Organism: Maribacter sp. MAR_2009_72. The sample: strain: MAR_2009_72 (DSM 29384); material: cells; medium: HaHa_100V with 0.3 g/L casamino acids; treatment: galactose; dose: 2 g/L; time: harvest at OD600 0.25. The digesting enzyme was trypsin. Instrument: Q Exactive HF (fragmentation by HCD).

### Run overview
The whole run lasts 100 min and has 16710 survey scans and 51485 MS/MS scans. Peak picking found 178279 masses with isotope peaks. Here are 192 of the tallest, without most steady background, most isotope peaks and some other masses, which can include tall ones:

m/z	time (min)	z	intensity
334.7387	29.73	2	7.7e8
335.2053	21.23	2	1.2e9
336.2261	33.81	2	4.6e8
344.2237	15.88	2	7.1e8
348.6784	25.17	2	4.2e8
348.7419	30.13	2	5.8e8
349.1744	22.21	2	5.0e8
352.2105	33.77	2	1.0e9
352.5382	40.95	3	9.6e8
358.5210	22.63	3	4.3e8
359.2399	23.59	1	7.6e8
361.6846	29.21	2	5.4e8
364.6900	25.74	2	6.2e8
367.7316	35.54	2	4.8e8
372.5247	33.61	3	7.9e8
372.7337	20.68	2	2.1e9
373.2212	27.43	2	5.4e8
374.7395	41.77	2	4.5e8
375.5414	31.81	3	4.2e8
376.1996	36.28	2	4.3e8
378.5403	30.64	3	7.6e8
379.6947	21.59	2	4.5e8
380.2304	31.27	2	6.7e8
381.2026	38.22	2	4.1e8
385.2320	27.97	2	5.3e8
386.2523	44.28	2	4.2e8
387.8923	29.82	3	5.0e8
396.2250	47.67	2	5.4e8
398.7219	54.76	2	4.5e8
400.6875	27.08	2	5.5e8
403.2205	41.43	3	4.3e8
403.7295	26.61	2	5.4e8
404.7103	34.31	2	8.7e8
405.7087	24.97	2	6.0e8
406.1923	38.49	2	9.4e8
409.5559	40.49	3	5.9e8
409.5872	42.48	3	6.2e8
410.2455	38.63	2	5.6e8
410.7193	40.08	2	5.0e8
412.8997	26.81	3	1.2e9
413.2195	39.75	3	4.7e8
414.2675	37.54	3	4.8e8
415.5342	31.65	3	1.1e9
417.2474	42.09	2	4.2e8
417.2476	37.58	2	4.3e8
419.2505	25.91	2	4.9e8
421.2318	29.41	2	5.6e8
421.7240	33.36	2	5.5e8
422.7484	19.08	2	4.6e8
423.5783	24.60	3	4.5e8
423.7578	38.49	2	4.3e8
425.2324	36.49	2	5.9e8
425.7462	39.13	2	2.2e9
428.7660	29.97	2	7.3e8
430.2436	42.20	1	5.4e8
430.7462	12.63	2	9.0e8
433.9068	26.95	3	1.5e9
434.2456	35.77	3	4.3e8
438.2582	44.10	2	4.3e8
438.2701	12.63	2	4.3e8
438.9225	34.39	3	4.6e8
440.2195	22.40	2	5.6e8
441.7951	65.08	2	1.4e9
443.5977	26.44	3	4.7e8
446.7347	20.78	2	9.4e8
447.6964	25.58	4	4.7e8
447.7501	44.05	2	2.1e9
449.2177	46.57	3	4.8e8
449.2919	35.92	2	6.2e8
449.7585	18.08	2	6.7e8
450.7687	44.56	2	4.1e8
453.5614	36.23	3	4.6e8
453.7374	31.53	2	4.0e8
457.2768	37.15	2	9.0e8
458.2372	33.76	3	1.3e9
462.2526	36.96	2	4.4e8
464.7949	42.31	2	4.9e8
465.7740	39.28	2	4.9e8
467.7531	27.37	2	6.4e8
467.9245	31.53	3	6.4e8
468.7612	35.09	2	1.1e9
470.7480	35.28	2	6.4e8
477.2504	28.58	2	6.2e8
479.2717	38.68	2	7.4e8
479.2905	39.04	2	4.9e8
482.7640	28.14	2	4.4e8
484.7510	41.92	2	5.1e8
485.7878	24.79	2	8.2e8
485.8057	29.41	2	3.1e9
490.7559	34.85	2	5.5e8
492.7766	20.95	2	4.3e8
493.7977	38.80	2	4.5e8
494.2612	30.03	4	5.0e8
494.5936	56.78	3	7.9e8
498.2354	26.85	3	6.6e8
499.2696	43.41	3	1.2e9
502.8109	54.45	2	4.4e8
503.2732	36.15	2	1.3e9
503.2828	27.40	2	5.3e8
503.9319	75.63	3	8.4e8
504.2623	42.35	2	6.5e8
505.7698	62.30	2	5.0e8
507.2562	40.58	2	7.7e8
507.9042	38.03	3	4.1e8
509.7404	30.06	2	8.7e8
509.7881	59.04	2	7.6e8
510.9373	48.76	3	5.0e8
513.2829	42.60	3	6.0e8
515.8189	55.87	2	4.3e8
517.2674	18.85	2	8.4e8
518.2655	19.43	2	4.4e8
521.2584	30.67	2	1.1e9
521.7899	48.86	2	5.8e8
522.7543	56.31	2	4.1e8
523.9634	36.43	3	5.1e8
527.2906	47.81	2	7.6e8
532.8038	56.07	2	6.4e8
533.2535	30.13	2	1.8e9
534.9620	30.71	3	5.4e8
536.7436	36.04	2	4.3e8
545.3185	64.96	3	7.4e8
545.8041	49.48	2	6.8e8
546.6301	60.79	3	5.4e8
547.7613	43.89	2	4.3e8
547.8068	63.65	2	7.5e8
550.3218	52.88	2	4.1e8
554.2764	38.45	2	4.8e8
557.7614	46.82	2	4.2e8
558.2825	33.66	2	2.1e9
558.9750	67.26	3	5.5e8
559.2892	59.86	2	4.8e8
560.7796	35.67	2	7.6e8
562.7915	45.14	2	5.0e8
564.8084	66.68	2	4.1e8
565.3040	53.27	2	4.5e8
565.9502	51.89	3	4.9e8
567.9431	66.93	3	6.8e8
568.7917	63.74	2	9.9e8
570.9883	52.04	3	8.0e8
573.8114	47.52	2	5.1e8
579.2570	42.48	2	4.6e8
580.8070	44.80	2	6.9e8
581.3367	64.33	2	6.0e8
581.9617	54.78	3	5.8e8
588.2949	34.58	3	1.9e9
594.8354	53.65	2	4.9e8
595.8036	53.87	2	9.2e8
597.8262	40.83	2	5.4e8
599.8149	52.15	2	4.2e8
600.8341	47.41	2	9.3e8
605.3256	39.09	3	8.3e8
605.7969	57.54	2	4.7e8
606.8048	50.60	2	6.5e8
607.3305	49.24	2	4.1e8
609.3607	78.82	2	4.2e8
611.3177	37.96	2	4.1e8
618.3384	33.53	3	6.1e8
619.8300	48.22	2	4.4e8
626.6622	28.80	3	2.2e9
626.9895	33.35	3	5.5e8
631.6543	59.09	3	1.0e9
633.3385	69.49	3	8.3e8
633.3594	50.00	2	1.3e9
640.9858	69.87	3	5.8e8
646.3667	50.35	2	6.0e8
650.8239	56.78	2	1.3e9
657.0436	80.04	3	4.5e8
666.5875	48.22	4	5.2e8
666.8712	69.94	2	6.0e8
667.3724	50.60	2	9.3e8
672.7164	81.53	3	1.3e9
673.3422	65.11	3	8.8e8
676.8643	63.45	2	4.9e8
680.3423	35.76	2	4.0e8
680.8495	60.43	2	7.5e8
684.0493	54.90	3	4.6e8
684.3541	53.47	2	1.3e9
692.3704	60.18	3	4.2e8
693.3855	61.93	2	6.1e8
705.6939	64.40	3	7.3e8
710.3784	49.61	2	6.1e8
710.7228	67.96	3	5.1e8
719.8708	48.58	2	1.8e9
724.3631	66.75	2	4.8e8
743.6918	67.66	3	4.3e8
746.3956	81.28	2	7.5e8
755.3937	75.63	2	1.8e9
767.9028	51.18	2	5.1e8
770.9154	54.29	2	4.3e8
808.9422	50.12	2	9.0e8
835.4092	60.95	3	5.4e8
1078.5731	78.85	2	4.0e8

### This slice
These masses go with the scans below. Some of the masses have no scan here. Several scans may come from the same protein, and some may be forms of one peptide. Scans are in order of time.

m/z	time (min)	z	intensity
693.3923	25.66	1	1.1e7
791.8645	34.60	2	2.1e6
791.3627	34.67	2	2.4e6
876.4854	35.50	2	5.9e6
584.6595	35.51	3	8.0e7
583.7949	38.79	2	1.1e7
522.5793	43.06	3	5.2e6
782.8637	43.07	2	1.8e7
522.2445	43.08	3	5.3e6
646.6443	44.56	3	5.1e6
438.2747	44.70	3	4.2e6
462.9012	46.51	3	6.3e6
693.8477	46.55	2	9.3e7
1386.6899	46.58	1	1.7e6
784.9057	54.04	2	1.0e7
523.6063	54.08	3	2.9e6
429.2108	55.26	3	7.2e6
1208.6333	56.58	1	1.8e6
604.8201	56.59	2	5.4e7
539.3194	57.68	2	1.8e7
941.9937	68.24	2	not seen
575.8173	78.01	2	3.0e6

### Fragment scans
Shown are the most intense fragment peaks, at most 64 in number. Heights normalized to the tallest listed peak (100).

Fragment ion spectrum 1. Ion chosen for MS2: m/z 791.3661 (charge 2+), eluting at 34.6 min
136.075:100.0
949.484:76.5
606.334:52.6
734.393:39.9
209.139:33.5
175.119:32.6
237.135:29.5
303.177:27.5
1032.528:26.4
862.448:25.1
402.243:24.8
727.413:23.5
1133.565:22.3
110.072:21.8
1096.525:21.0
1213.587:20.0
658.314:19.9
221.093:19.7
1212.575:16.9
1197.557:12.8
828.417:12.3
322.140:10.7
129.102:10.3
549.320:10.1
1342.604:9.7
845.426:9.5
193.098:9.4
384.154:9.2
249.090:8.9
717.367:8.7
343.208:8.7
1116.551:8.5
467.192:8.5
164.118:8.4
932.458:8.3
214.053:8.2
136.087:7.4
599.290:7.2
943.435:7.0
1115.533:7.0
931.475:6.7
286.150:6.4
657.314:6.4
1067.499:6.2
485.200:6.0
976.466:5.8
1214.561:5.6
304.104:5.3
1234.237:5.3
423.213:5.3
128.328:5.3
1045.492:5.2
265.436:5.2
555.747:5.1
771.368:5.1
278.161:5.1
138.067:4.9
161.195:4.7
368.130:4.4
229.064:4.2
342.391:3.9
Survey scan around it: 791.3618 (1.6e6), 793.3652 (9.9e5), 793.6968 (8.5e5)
First choice: YGYTM[Oxidation]SQQGFVQR at M+1
Certainty: 0.99
Peak labels: y1 +R (175.119), y2 +Q (303.177), y3 +V (402.243), y4 +F (549.320), y5 +G (606.334), y6 +Q (734.393), y7 +Q (862.448), y8 +S (949.484), y9 +M[Oxidation] (1096.525), y10 +T (1197.557), y10²⁺ (599.290), b2 +YG (221.093), b3 +Y (384.154), b4 +T (485.200), y2-NH3 (286.150), y6-NH3 (717.367), y7-NH3 (845.426), y7-NH3²⁺ (423.213), y8-H2O (931.475), y8-NH3 (932.458), y10-CH4SO (1133.565), y11-H2O (1342.604), b4-H2O (467.192), a2 (193.098), int TM[Oxidation] (249.090), int GYT (322.140), Y immonium (136.075)

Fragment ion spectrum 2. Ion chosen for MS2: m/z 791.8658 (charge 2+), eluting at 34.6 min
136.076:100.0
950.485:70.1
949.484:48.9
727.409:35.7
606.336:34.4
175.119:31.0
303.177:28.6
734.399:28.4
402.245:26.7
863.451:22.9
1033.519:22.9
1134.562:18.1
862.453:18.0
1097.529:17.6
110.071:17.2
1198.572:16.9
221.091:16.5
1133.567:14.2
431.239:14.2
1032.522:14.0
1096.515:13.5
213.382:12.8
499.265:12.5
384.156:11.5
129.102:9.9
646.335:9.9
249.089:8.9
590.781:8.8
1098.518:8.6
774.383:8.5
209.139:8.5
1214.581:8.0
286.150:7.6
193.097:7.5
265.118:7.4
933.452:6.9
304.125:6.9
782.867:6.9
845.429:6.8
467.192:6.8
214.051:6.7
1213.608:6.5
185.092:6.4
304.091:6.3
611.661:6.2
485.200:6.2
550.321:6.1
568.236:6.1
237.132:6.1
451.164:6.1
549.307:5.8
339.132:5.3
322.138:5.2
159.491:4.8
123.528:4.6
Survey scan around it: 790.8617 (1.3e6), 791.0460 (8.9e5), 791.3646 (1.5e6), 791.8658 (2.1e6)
First choice: YGYTM[Oxidation]SQQGFVQR at M+2
Certainty: 0.99
Peak labels: y1 +R (175.119), y2 +Q (303.177), y3 +V (402.245), y4 +F (549.307), y5 +G (606.336), y6 +Q (734.399), y7 +Q (862.453), y8 +S (949.484), y9 +M[Oxidation] (1096.515), b2 +YG (221.091), b3 +Y (384.156), b4 +T (485.200), y2-NH3 (286.150), y7-NH3 (845.429), y9-CH4SO (1032.522), y10-CH4SO (1133.567), y10-NH3²⁺ (590.781), b4-H2O (467.192), b5-CH4SO (568.236), a2 (193.097), int TM[Oxidation] (249.089), int YT (265.118), int GYT (322.138), Y immonium (136.076), y7+i (863.451), y8+i (950.485), y9-CH4SO+i (1033.519), y10-CH4SO+i (1134.562)

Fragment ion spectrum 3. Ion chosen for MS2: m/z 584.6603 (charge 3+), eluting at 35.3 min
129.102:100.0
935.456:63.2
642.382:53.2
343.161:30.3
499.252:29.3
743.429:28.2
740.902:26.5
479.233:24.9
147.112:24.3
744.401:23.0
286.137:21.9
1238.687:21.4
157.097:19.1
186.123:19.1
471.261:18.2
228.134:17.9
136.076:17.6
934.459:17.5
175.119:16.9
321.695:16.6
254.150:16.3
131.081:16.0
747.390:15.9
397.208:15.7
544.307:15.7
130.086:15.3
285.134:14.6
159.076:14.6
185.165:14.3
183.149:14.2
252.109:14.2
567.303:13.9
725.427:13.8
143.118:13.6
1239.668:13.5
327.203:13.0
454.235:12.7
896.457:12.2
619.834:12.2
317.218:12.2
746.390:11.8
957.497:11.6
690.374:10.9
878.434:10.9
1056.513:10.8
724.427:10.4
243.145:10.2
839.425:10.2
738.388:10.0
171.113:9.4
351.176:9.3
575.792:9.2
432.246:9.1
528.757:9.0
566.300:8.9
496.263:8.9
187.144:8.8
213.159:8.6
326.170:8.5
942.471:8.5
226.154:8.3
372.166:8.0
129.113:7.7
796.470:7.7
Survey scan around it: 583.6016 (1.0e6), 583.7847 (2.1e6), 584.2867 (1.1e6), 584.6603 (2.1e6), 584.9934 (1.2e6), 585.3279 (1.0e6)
First choice: GTIGGKPGNNLTPIDAVK
Certainty: 0.99
Peak labels: y1 +K (147.112), y3 +AV (317.218), y4 +D (432.246), y6 +PI (642.382), y6²⁺ (321.695), y7 +T (743.429), y12²⁺ (619.834), y15²⁺ +GGK (740.902), b2 +GT (159.076), b10 (896.457), y1-H2O (129.102), y1-NH3 (130.086), y7-H2O (725.427), b3-H2O (254.150), a2 (131.081), int IGG (228.134), int GGK (243.145), int DAV (286.137), int PID (326.170), int PIDA (397.208)

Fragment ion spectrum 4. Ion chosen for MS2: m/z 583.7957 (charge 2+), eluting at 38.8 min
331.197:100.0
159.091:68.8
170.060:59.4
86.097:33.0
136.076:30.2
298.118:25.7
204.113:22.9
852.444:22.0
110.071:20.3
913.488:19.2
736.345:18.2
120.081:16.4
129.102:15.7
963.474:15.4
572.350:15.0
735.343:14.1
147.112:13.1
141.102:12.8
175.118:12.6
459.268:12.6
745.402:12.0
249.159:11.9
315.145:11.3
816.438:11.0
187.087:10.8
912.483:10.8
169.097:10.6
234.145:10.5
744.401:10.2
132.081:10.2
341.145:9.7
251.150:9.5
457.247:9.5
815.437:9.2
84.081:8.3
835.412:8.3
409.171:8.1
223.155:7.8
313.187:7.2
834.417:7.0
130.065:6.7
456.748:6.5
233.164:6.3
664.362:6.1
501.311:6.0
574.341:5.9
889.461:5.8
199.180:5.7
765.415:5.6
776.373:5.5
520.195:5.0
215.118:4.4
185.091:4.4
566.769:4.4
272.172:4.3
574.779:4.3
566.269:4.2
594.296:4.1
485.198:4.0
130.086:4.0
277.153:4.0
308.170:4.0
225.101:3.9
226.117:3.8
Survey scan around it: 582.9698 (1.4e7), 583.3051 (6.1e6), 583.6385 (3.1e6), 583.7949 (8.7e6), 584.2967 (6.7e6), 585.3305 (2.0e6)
First choice: WQSTYGIPSK
Certainty: 0.99
Peak labels: y1 +K (147.112), y2 +S (234.145), y3 +P (331.197), y6 +YGI (664.362), y7 +T (765.415), y8 +S (852.444), b2 +WQ (315.145), y1-H2O (129.102), y1-NH3 (130.086), y3-H2O (313.187), y8-NH3 (835.412), y9-NH3 (963.474), b2-NH3 (298.118), int PS (185.091), int STYG (409.171), K-NH3 immonium (84.081), L/I immonium (86.097), Y immonium (136.076), W immonium (159.091)
Probably co-isolated: HIGPNTDVPAGDIGVGAR [z=3] - y1 (175.118), b2 (251.150), b3 (308.170), y5 (459.268), y6 (572.350), b7 (735.343), y8 (744.401), y9 (815.437), y10 (912.483)

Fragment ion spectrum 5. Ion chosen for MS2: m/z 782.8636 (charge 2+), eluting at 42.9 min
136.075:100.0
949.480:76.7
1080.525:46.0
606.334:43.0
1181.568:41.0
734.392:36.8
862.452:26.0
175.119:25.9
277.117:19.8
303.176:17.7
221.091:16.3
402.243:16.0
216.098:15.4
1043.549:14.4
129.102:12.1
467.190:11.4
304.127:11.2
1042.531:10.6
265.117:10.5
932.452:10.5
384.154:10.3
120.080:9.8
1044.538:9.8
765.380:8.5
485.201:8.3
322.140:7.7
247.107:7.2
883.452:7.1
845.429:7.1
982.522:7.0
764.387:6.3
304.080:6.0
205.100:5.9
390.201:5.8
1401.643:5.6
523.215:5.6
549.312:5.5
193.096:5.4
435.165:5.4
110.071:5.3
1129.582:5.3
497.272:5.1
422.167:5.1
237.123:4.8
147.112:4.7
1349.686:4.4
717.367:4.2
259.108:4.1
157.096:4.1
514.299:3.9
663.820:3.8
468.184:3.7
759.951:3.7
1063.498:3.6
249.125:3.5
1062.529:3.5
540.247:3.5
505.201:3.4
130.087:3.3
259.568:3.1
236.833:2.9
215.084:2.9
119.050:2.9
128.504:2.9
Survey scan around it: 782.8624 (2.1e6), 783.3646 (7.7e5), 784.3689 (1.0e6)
First choice: YGYTMSQQGFVQR
Certainty: 0.99
Peak labels: y1 +R (175.119), y2 +Q (303.176), y3 +V (402.243), y4 +F (549.312), y5 +G (606.334), y6 +Q (734.392), y7 +Q (862.452), y8 +S (949.480), y9 +M (1080.525), y10 +T (1181.568), y12 +GY (1401.643), b2 +YG (221.091), b3 +Y (384.154), b4 +T (485.201), y6-NH3 (717.367), y7-NH3 (845.429), y8-NH3 (932.452), y9-NH3 (1063.498), y11-H2O²⁺ (663.820), b4-H2O (467.190), a2 (193.096), int SQ (216.098), int YT-CO (237.123), int YT-H2O (247.107), int YT (265.117), int GYT-H2O (304.127), int GYT (322.140), F immonium (120.080), Y immonium (136.075)

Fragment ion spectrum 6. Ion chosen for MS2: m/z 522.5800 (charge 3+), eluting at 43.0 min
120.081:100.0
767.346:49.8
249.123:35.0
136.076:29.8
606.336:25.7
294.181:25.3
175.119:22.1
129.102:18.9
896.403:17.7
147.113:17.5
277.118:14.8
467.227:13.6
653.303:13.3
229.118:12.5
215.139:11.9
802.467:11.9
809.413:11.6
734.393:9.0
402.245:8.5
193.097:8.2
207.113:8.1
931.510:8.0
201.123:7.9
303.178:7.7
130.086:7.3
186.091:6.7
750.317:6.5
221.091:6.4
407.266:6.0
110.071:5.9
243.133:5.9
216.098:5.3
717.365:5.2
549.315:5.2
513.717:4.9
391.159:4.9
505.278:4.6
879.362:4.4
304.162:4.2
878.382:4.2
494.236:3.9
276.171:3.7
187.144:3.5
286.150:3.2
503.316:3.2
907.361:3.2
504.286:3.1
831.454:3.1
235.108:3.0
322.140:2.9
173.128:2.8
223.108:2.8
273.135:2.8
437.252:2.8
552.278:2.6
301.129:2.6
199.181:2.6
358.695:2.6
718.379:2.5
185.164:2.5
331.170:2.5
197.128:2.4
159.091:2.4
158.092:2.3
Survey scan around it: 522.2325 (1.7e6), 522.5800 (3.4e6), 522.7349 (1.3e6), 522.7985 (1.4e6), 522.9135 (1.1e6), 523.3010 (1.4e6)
First choice: YGYTMSQQGFVQR at M+1
Certainty: 0.99
Peak labels: y1 +R (175.119), y2 +Q (303.178), y3 +V (402.245), y4 +F (549.315), y5 +G (606.336), y6 +Q (734.393), b2 +YG (221.091), y1-NH3 (158.092), y2-NH3 (286.150), y6-NH3 (717.365), a2 (193.097), int GFV (304.162), int GYT (322.140), F immonium (120.081), Y immonium (136.076)

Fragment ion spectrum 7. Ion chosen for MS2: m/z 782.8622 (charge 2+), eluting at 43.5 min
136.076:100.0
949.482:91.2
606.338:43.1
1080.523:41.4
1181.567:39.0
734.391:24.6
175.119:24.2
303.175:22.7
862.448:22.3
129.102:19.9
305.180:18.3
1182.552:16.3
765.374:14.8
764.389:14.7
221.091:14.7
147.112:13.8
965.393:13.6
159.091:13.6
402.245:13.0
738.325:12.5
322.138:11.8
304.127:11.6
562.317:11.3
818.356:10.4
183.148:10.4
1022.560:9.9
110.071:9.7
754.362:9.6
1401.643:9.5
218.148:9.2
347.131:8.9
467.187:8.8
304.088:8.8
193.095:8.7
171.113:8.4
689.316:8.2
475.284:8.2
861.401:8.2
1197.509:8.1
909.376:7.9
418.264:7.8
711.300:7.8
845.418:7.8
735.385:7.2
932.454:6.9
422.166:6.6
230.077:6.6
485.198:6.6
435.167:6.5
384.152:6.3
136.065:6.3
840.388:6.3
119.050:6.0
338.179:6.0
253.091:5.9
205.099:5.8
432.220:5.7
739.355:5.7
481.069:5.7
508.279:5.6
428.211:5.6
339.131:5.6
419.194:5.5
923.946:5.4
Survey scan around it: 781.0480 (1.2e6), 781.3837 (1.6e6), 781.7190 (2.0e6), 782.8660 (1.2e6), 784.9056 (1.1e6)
The same precursor as scan 5. Recurring here: that scan's y3, y5, y6, y7, y8, y9, y10 and y12.
First choice: YGYTMSQQGFVQR
Certainty: 0.99
Peak labels: y1 +R (175.119), y2 +Q (303.175), y3 +V (402.245), y5 +GF (606.338), y6 +Q (734.391), y7 +Q (862.448), y8 +S (949.482), y9 +M (1080.523), y10 +T (1181.567), y12 +GY (1401.643), b2 +YG (221.091), b3 +Y (384.152), b4 +T (485.198), y7-NH3 (845.418), y8-NH3 (932.454), b4-H2O (467.187), a2 (193.095), int GYT-H2O (304.127), int GYT (322.138), Y immonium (136.076)
Probably co-isolated: IGEVHDGAATMDWM[Oxidation]EQEQER [z=3] - b2 (171.113), y3 (432.220), y5 (689.316), y6 (818.356), y7 (965.393), b12 (1197.509)

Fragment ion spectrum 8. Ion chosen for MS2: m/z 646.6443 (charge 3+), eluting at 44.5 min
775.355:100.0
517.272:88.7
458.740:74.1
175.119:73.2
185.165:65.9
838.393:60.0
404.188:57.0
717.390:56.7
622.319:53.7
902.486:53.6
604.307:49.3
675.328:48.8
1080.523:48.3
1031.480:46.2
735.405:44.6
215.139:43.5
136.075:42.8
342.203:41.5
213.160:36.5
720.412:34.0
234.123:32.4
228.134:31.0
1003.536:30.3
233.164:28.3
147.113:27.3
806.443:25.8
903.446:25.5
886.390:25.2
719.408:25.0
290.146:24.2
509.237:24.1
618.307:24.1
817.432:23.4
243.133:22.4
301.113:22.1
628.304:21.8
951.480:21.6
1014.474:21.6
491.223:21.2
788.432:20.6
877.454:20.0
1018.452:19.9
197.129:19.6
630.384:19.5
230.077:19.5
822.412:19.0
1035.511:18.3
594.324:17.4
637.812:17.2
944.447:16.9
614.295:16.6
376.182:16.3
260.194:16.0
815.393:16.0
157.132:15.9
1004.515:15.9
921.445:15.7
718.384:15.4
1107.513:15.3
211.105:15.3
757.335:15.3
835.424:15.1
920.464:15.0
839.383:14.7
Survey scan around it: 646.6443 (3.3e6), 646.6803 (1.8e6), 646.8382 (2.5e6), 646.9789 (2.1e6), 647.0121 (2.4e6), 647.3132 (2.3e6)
First choice: EIEHLIANDQEELNDR
Certainty: 0.99
Peak labels: y1 +R (175.119), y2 +D (290.146), y3 +N (404.188), y4 +L (517.272), y6 +EE (775.355), y8 +DQ (1018.452), b2 +EI (243.133), b4 +EH (509.237), b5 +L (622.319), b6 +I (735.405), b7 +A (806.443), b9 +ND (1035.511), y5-H2O (628.304), y7-NH3 (886.390), b4-H2O (491.223), b5-H2O (604.307), b6-H2O (717.390), b7-H2O (788.432), b8-NH3 (903.446), b11-H2O²⁺ (637.812), a2 (215.139), a5 (594.324), int LN (228.134), int ND (230.077), int AND (301.113)

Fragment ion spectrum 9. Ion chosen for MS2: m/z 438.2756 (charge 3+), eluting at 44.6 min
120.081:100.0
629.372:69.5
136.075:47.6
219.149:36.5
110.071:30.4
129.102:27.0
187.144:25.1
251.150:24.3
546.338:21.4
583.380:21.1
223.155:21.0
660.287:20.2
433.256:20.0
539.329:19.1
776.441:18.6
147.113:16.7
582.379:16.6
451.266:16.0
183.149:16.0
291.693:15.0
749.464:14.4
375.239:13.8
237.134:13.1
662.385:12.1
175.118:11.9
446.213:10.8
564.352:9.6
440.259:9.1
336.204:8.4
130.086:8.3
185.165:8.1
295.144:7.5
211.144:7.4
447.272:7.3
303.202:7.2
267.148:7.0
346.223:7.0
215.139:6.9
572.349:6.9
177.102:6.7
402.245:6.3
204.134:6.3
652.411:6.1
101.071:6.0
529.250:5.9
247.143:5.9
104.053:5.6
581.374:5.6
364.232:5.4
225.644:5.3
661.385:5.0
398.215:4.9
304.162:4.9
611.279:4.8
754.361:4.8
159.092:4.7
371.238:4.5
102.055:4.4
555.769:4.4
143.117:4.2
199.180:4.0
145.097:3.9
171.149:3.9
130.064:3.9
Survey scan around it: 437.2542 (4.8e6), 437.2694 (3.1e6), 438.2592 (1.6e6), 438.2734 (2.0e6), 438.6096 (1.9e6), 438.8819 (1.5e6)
First choice: HILSIPIVHVGK
Certainty: 0.99
Peak labels: y1 +K (147.113), y2 +G (204.134), y3 +V (303.202), y4 +H (440.259), y5 +V (539.329), y6 +I (652.411), y7 +P (749.464), y7²⁺ (375.239), b2 +HI (251.150), b3 +L (364.232), b4 +S (451.266), b5 +I (564.352), y1-H2O (129.102), y1-NH3 (130.086), b3-H2O (346.223), b4-H2O (433.256), b5-H2O (546.338), a2 (223.155), int VHV (336.204), int PIVH (447.272), H immonium (110.071)
Probably co-isolated: VFGGILNR [z=2] - y1 (175.118), b2 (247.143), b3 (304.162), y3 (402.245), y5 (572.349), y6 (629.372), y7 (776.441)

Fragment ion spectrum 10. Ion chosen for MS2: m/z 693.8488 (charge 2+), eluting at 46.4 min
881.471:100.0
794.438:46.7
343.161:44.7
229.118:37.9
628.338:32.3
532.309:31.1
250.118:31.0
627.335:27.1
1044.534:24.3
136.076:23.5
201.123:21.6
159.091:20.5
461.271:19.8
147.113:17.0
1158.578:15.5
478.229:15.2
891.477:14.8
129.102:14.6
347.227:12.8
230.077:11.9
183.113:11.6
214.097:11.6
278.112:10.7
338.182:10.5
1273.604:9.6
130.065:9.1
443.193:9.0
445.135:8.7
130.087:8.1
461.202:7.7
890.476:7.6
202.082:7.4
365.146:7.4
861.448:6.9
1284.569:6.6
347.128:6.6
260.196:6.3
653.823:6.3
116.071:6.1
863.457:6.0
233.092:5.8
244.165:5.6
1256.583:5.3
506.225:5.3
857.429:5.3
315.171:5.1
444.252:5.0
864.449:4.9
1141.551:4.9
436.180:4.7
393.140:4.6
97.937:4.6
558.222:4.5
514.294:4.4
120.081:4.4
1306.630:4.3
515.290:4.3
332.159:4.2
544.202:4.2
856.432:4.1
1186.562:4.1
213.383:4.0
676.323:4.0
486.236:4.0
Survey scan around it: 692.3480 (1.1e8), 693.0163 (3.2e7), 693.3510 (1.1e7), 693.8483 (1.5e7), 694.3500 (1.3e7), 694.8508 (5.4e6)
First choice: LDNYSVYANSLK
Certainty: 0.99
Peak labels: y1 +K (147.113), y2 +L (260.196), y3 +S (347.227), y4 +N (461.271), y5 +A (532.309), y7 +VY (794.438), y8 +S (881.471), y9 +Y (1044.534), y10 +N (1158.578), y11 +D (1273.604), b2 +LD (229.118), b3 +N (343.161), b4 +Y (506.225), y1-H2O (129.102), y1-NH3 (130.087), y5-H2O (514.294), y8-H2O (863.457), y8-NH3 (864.449), y10-NH3 (1141.551), y11-NH3 (1256.583), a2 (201.123), a4 (478.229), int NS (202.082), int DN (230.077), int NY-CO (250.118), int NY (278.112), int NYS (365.146), int DNY (393.140), int YANS (436.180), Y immonium (136.076)

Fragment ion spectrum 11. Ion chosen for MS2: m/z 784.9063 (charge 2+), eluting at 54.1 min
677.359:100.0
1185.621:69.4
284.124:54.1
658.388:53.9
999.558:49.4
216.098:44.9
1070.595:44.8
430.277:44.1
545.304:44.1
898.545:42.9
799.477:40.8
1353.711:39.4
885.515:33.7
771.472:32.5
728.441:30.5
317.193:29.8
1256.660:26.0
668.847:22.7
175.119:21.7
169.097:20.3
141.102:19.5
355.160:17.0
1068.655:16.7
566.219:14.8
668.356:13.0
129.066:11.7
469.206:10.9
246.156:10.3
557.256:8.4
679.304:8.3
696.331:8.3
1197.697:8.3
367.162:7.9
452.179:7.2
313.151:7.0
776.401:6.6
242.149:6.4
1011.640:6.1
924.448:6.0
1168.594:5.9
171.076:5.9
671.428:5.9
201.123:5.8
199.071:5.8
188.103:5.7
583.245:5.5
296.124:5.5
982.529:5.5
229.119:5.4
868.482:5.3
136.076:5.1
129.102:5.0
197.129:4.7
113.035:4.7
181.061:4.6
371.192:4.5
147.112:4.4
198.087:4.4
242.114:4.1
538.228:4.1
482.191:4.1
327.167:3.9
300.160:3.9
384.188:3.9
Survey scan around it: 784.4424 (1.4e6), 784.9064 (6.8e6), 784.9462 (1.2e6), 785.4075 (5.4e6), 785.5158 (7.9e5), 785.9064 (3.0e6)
First choice: TNPADANNLIDIAAR
Certainty: 0.99
Peak labels: y1 +R (175.119), y2 +A (246.156), y3 +A (317.193), y4 +I (430.277), y5 +D (545.304), y6 +I (658.388), y7 +L (771.472), y8 +N (885.515), y9 +N (999.558), y10 +A (1070.595), y11 +D (1185.621), y12 +A (1256.660), y13 +P (1353.711), y13²⁺ (677.359), b2 +TN (216.098), b3 +P (313.151), b4 +A (384.188), y8-NH3 (868.482), y9-NH3 (982.529), y11-NH3 (1168.594), y13-H2O²⁺ (668.356), y13-NH3²⁺ (668.847), b2-H2O (198.087), b2-NH3 (199.071), b3-NH3 (296.124), b4-NH3 (367.162), b5-NH3 (482.191), a2 (188.103), int PA-CO (141.102), int PA (169.097), int ID-CO (201.123), int ID (229.119), int PAD (284.124), int PADA (355.160), int DIAA (371.192), int PADAN (469.206), int PADANN (583.245)

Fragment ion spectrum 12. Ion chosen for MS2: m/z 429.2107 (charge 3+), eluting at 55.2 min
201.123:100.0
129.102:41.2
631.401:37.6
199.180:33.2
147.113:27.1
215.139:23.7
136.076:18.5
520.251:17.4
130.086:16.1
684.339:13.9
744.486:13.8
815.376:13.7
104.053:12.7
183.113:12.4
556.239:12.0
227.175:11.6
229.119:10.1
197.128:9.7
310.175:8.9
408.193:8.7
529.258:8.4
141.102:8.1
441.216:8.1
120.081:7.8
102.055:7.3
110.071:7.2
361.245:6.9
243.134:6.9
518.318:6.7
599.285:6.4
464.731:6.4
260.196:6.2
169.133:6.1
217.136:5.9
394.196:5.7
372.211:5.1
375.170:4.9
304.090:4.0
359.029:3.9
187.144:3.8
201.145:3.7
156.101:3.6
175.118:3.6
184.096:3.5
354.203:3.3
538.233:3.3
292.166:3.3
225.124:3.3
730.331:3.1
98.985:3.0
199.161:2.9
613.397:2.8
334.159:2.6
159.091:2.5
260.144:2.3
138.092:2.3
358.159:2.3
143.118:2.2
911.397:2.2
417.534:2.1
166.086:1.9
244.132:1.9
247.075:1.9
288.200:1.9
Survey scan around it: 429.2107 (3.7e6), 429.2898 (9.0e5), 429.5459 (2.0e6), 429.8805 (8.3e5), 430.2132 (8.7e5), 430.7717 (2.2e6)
First choice: DLELMKDMYK
Certainty: 0.99
Peak labels: y1 +K (147.113), y2 +Y (310.175), y3 +M (441.216), y4 +D (556.239), y5 +K (684.339), y6 +M (815.376), y6²⁺ (408.193), y7²⁺ +L (464.731), y8²⁺ +E (529.258), b2 +DL (229.119), b3 +E (358.159), y1-H2O (129.102), y1-NH3 (130.086), y2-H2O (292.166), y4-H2O (538.233), y5-NH3²⁺ (334.159), y8-H2O²⁺ (520.251), a2 (201.123), int LE-CO (215.139), int LE-H2O (225.124), int LE (243.134), int DM (247.075), int MK (260.144), int MKD (375.170), E immonium (102.055), M immonium (104.053), Y immonium (136.076)

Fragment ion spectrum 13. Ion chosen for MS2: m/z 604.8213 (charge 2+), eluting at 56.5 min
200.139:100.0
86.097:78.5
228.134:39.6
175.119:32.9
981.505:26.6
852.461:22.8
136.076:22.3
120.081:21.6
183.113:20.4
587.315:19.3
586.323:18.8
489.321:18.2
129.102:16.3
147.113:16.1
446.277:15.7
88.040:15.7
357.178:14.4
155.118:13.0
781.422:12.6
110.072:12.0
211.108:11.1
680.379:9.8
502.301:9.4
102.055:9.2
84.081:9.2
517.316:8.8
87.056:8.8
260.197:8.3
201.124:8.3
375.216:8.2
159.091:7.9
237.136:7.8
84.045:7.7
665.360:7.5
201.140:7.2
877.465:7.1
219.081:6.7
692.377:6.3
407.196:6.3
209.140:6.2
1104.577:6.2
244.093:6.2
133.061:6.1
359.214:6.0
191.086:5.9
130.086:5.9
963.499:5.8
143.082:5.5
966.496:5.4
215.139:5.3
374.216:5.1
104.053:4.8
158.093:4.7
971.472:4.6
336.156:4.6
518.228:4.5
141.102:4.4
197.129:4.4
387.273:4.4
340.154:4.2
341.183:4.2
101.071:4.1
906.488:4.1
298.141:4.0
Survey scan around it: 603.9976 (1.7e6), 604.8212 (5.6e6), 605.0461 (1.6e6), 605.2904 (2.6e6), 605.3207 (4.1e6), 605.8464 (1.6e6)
First choice: NLEATYAWLK
Certainty: 0.99
Peak labels: y1 +K (147.113), y2 +L (260.197), y3 +W (446.277), y4 +A (517.316), y5 +Y (680.379), y6 +T (781.422), y7 +A (852.461), y8 +E (981.505), b2 +NL (228.134), b3 +E (357.178), y1-H2O (129.102), y1-NH3 (130.086), y8-H2O (963.499), b2-NH3 (211.108), b3-NH3 (340.154), a1 (87.056), a2 (200.139), int ATY (336.156), E-H2O immonium (84.045), K-NH3 immonium (84.081), L/I immonium (86.097), E immonium (102.055), Y immonium (136.076), W immonium (159.091)

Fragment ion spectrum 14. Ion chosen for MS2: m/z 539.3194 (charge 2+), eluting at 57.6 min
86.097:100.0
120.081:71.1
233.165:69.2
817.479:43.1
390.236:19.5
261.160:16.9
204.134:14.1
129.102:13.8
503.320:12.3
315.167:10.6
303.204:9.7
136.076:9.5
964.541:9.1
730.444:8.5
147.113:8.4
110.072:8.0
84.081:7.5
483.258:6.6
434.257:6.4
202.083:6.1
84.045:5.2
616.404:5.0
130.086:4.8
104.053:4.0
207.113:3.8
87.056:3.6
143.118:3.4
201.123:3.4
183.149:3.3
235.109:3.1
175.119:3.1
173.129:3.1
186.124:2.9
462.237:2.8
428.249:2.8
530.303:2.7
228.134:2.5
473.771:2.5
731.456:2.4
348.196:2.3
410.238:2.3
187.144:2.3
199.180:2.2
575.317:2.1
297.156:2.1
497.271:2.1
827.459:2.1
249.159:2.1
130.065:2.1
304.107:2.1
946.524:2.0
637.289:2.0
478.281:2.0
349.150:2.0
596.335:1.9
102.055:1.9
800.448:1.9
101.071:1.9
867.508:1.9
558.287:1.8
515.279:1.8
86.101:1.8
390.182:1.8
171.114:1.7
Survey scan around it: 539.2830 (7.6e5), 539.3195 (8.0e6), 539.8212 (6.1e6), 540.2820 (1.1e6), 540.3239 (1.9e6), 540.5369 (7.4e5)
First choice: LFSNLLSVGK
Certainty: 0.99
Peak labels: y1 +K (147.113), y2 +G (204.134), y3 +V (303.204), y4 +S (390.236), y5 +L (503.320), y6 +L (616.404), y7 +N (730.444), y8 +S (817.479), y9 +F (964.541), b2 +LF (261.160), b3 +S (348.196), b4 +N (462.237), b5 +L (575.317), y1-H2O (129.102), y1-NH3 (130.086), y2-H2O (186.124), y8-NH3 (800.448), y9-H2O²⁺ (473.771), b5-NH3 (558.287), a2 (233.165), int LS-CO (173.129), int LS (201.123), int SN (202.083), int FS-CO (207.113), int NL (228.134), int FS (235.109), int SNL-H2O (297.156), int SNL (315.167), int FSN (349.150), int SNLL (428.249), K-NH3 immonium (84.081), L/I immonium (86.097), N immonium (87.056), F immonium (120.081)

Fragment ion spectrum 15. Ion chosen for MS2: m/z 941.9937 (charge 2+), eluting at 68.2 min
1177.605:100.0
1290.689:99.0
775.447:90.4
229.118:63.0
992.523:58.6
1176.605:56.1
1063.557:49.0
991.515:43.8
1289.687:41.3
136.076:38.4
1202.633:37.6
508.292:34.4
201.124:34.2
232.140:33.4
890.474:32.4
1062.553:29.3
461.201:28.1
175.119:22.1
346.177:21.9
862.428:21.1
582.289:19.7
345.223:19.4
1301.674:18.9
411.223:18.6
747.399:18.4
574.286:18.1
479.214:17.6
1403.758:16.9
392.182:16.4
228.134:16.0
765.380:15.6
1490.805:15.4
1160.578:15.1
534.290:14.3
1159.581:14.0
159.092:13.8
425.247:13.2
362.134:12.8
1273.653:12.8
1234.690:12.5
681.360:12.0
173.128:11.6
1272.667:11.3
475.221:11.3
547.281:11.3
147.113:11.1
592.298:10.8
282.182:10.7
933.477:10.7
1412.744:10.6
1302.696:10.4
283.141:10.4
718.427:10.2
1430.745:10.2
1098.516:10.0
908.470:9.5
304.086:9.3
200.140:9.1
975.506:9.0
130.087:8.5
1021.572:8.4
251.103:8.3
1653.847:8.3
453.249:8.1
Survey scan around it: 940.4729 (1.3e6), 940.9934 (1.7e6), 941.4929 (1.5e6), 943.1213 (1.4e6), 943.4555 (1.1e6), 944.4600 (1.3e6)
First choice: VEYSILNATDGPIYLGR at M+2
Certainty: 0.70
Not ruled out: VEYSILN[Deamidated]ATDGPIYLGR at M+1, 0.25
Peak labels, taking the likeliest candidate: y1 +R (175.119), y2 +G (232.140), y3 +L (345.223), y4 +Y (508.292), y6 +PI (718.427), y7 +G (775.447), y10 +ATD (1062.553), y11 +N (1176.605), y12 +L (1289.687), b2 +VE (229.118), b3 +Y (392.182), b4 +S (479.214), b5 +I (592.298), b9 (991.515), y11-NH3 (1159.581), y12-NH3 (1272.667), b4-H2O (461.201), b5-H2O (574.286), a2 (201.124), int LN-CO (200.140), int LN (228.134), int YS (251.103), Y immonium (136.076), b9+i (992.523), y10+i (1063.557), y11-NH3+i (1160.578), y11+i (1177.605), y12+i (1290.689)

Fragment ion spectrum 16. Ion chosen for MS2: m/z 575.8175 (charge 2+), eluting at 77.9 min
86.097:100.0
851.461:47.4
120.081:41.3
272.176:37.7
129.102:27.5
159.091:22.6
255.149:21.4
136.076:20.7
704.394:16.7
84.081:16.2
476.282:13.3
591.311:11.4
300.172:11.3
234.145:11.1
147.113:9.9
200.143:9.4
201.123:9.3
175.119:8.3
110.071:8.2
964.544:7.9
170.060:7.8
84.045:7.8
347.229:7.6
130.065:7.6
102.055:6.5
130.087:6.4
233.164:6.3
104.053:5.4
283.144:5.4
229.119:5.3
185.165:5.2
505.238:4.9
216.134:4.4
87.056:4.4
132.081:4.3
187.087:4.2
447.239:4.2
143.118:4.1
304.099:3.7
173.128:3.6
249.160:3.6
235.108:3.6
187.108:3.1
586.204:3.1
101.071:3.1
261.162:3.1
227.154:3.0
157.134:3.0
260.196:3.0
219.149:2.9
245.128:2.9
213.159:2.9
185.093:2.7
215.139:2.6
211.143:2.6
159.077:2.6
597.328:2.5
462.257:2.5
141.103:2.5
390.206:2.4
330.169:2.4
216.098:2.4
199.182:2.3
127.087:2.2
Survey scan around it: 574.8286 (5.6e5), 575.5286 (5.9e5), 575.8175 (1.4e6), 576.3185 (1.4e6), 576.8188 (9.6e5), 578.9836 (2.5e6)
First choice: WLFLDTLSR
Certainty: 0.99
From: PD(D/E)XK endonuclease domain-containing protein (SAMN05192540_1134, A0A1H4L003, Maribacter dokdonensis)
Peak labels: y1 +R (175.119), y4 +TLS (476.282), y5 +D (591.311), y6 +L (704.394), y7 +F (851.461), y8 +L (964.544), b2 +WL (300.172), b3 +F (447.239), a2 (272.176), int LS-CO (173.128), int LS (201.123), int TL (215.139), int LD (229.119), int LF-CO (233.164), int LF (261.162), L/I immonium (86.097), F immonium (120.081), W immonium (159.091)

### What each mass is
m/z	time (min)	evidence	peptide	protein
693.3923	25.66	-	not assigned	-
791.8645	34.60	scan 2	YGYTM[Oxidation]SQQGFVQR at M+2	-
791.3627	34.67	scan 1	YGYTM[Oxidation]SQQGFVQR at M+1	-
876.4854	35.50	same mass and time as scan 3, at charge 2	GTIGGKPGNNLTPIDAVK	-
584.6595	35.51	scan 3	GTIGGKPGNNLTPIDAVK	-
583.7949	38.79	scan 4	WQSTYGIPSK	-
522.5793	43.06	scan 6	YGYTMSQQGFVQR at M+1	-
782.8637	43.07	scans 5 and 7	YGYTMSQQGFVQR	-
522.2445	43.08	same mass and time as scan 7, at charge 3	YGYTMSQQGFVQR	-
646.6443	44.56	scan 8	EIEHLIANDQEELNDR	-
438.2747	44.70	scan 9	HILSIPIVHVGK	-
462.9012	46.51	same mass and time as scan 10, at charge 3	LDNYSVYANSLK	-
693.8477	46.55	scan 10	LDNYSVYANSLK	-
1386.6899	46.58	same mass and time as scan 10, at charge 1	LDNYSVYANSLK	-
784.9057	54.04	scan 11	TNPADANNLIDIAAR	-
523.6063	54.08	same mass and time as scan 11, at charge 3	TNPADANNLIDIAAR	-
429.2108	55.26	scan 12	DLELMKDMYK	-
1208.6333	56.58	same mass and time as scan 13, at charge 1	NLEATYAWLK	-
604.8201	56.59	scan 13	NLEATYAWLK	-
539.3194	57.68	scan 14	LFSNLLSVGK	-
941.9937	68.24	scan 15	VEYSILNATDGPIYLGR at M+2 (uncertain)	-
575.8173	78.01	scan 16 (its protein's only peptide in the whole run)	WLFLDTLSR	PD(D/E)XK endonuclease domain-containing protein (A0A1H4L003) (rests on one peptide)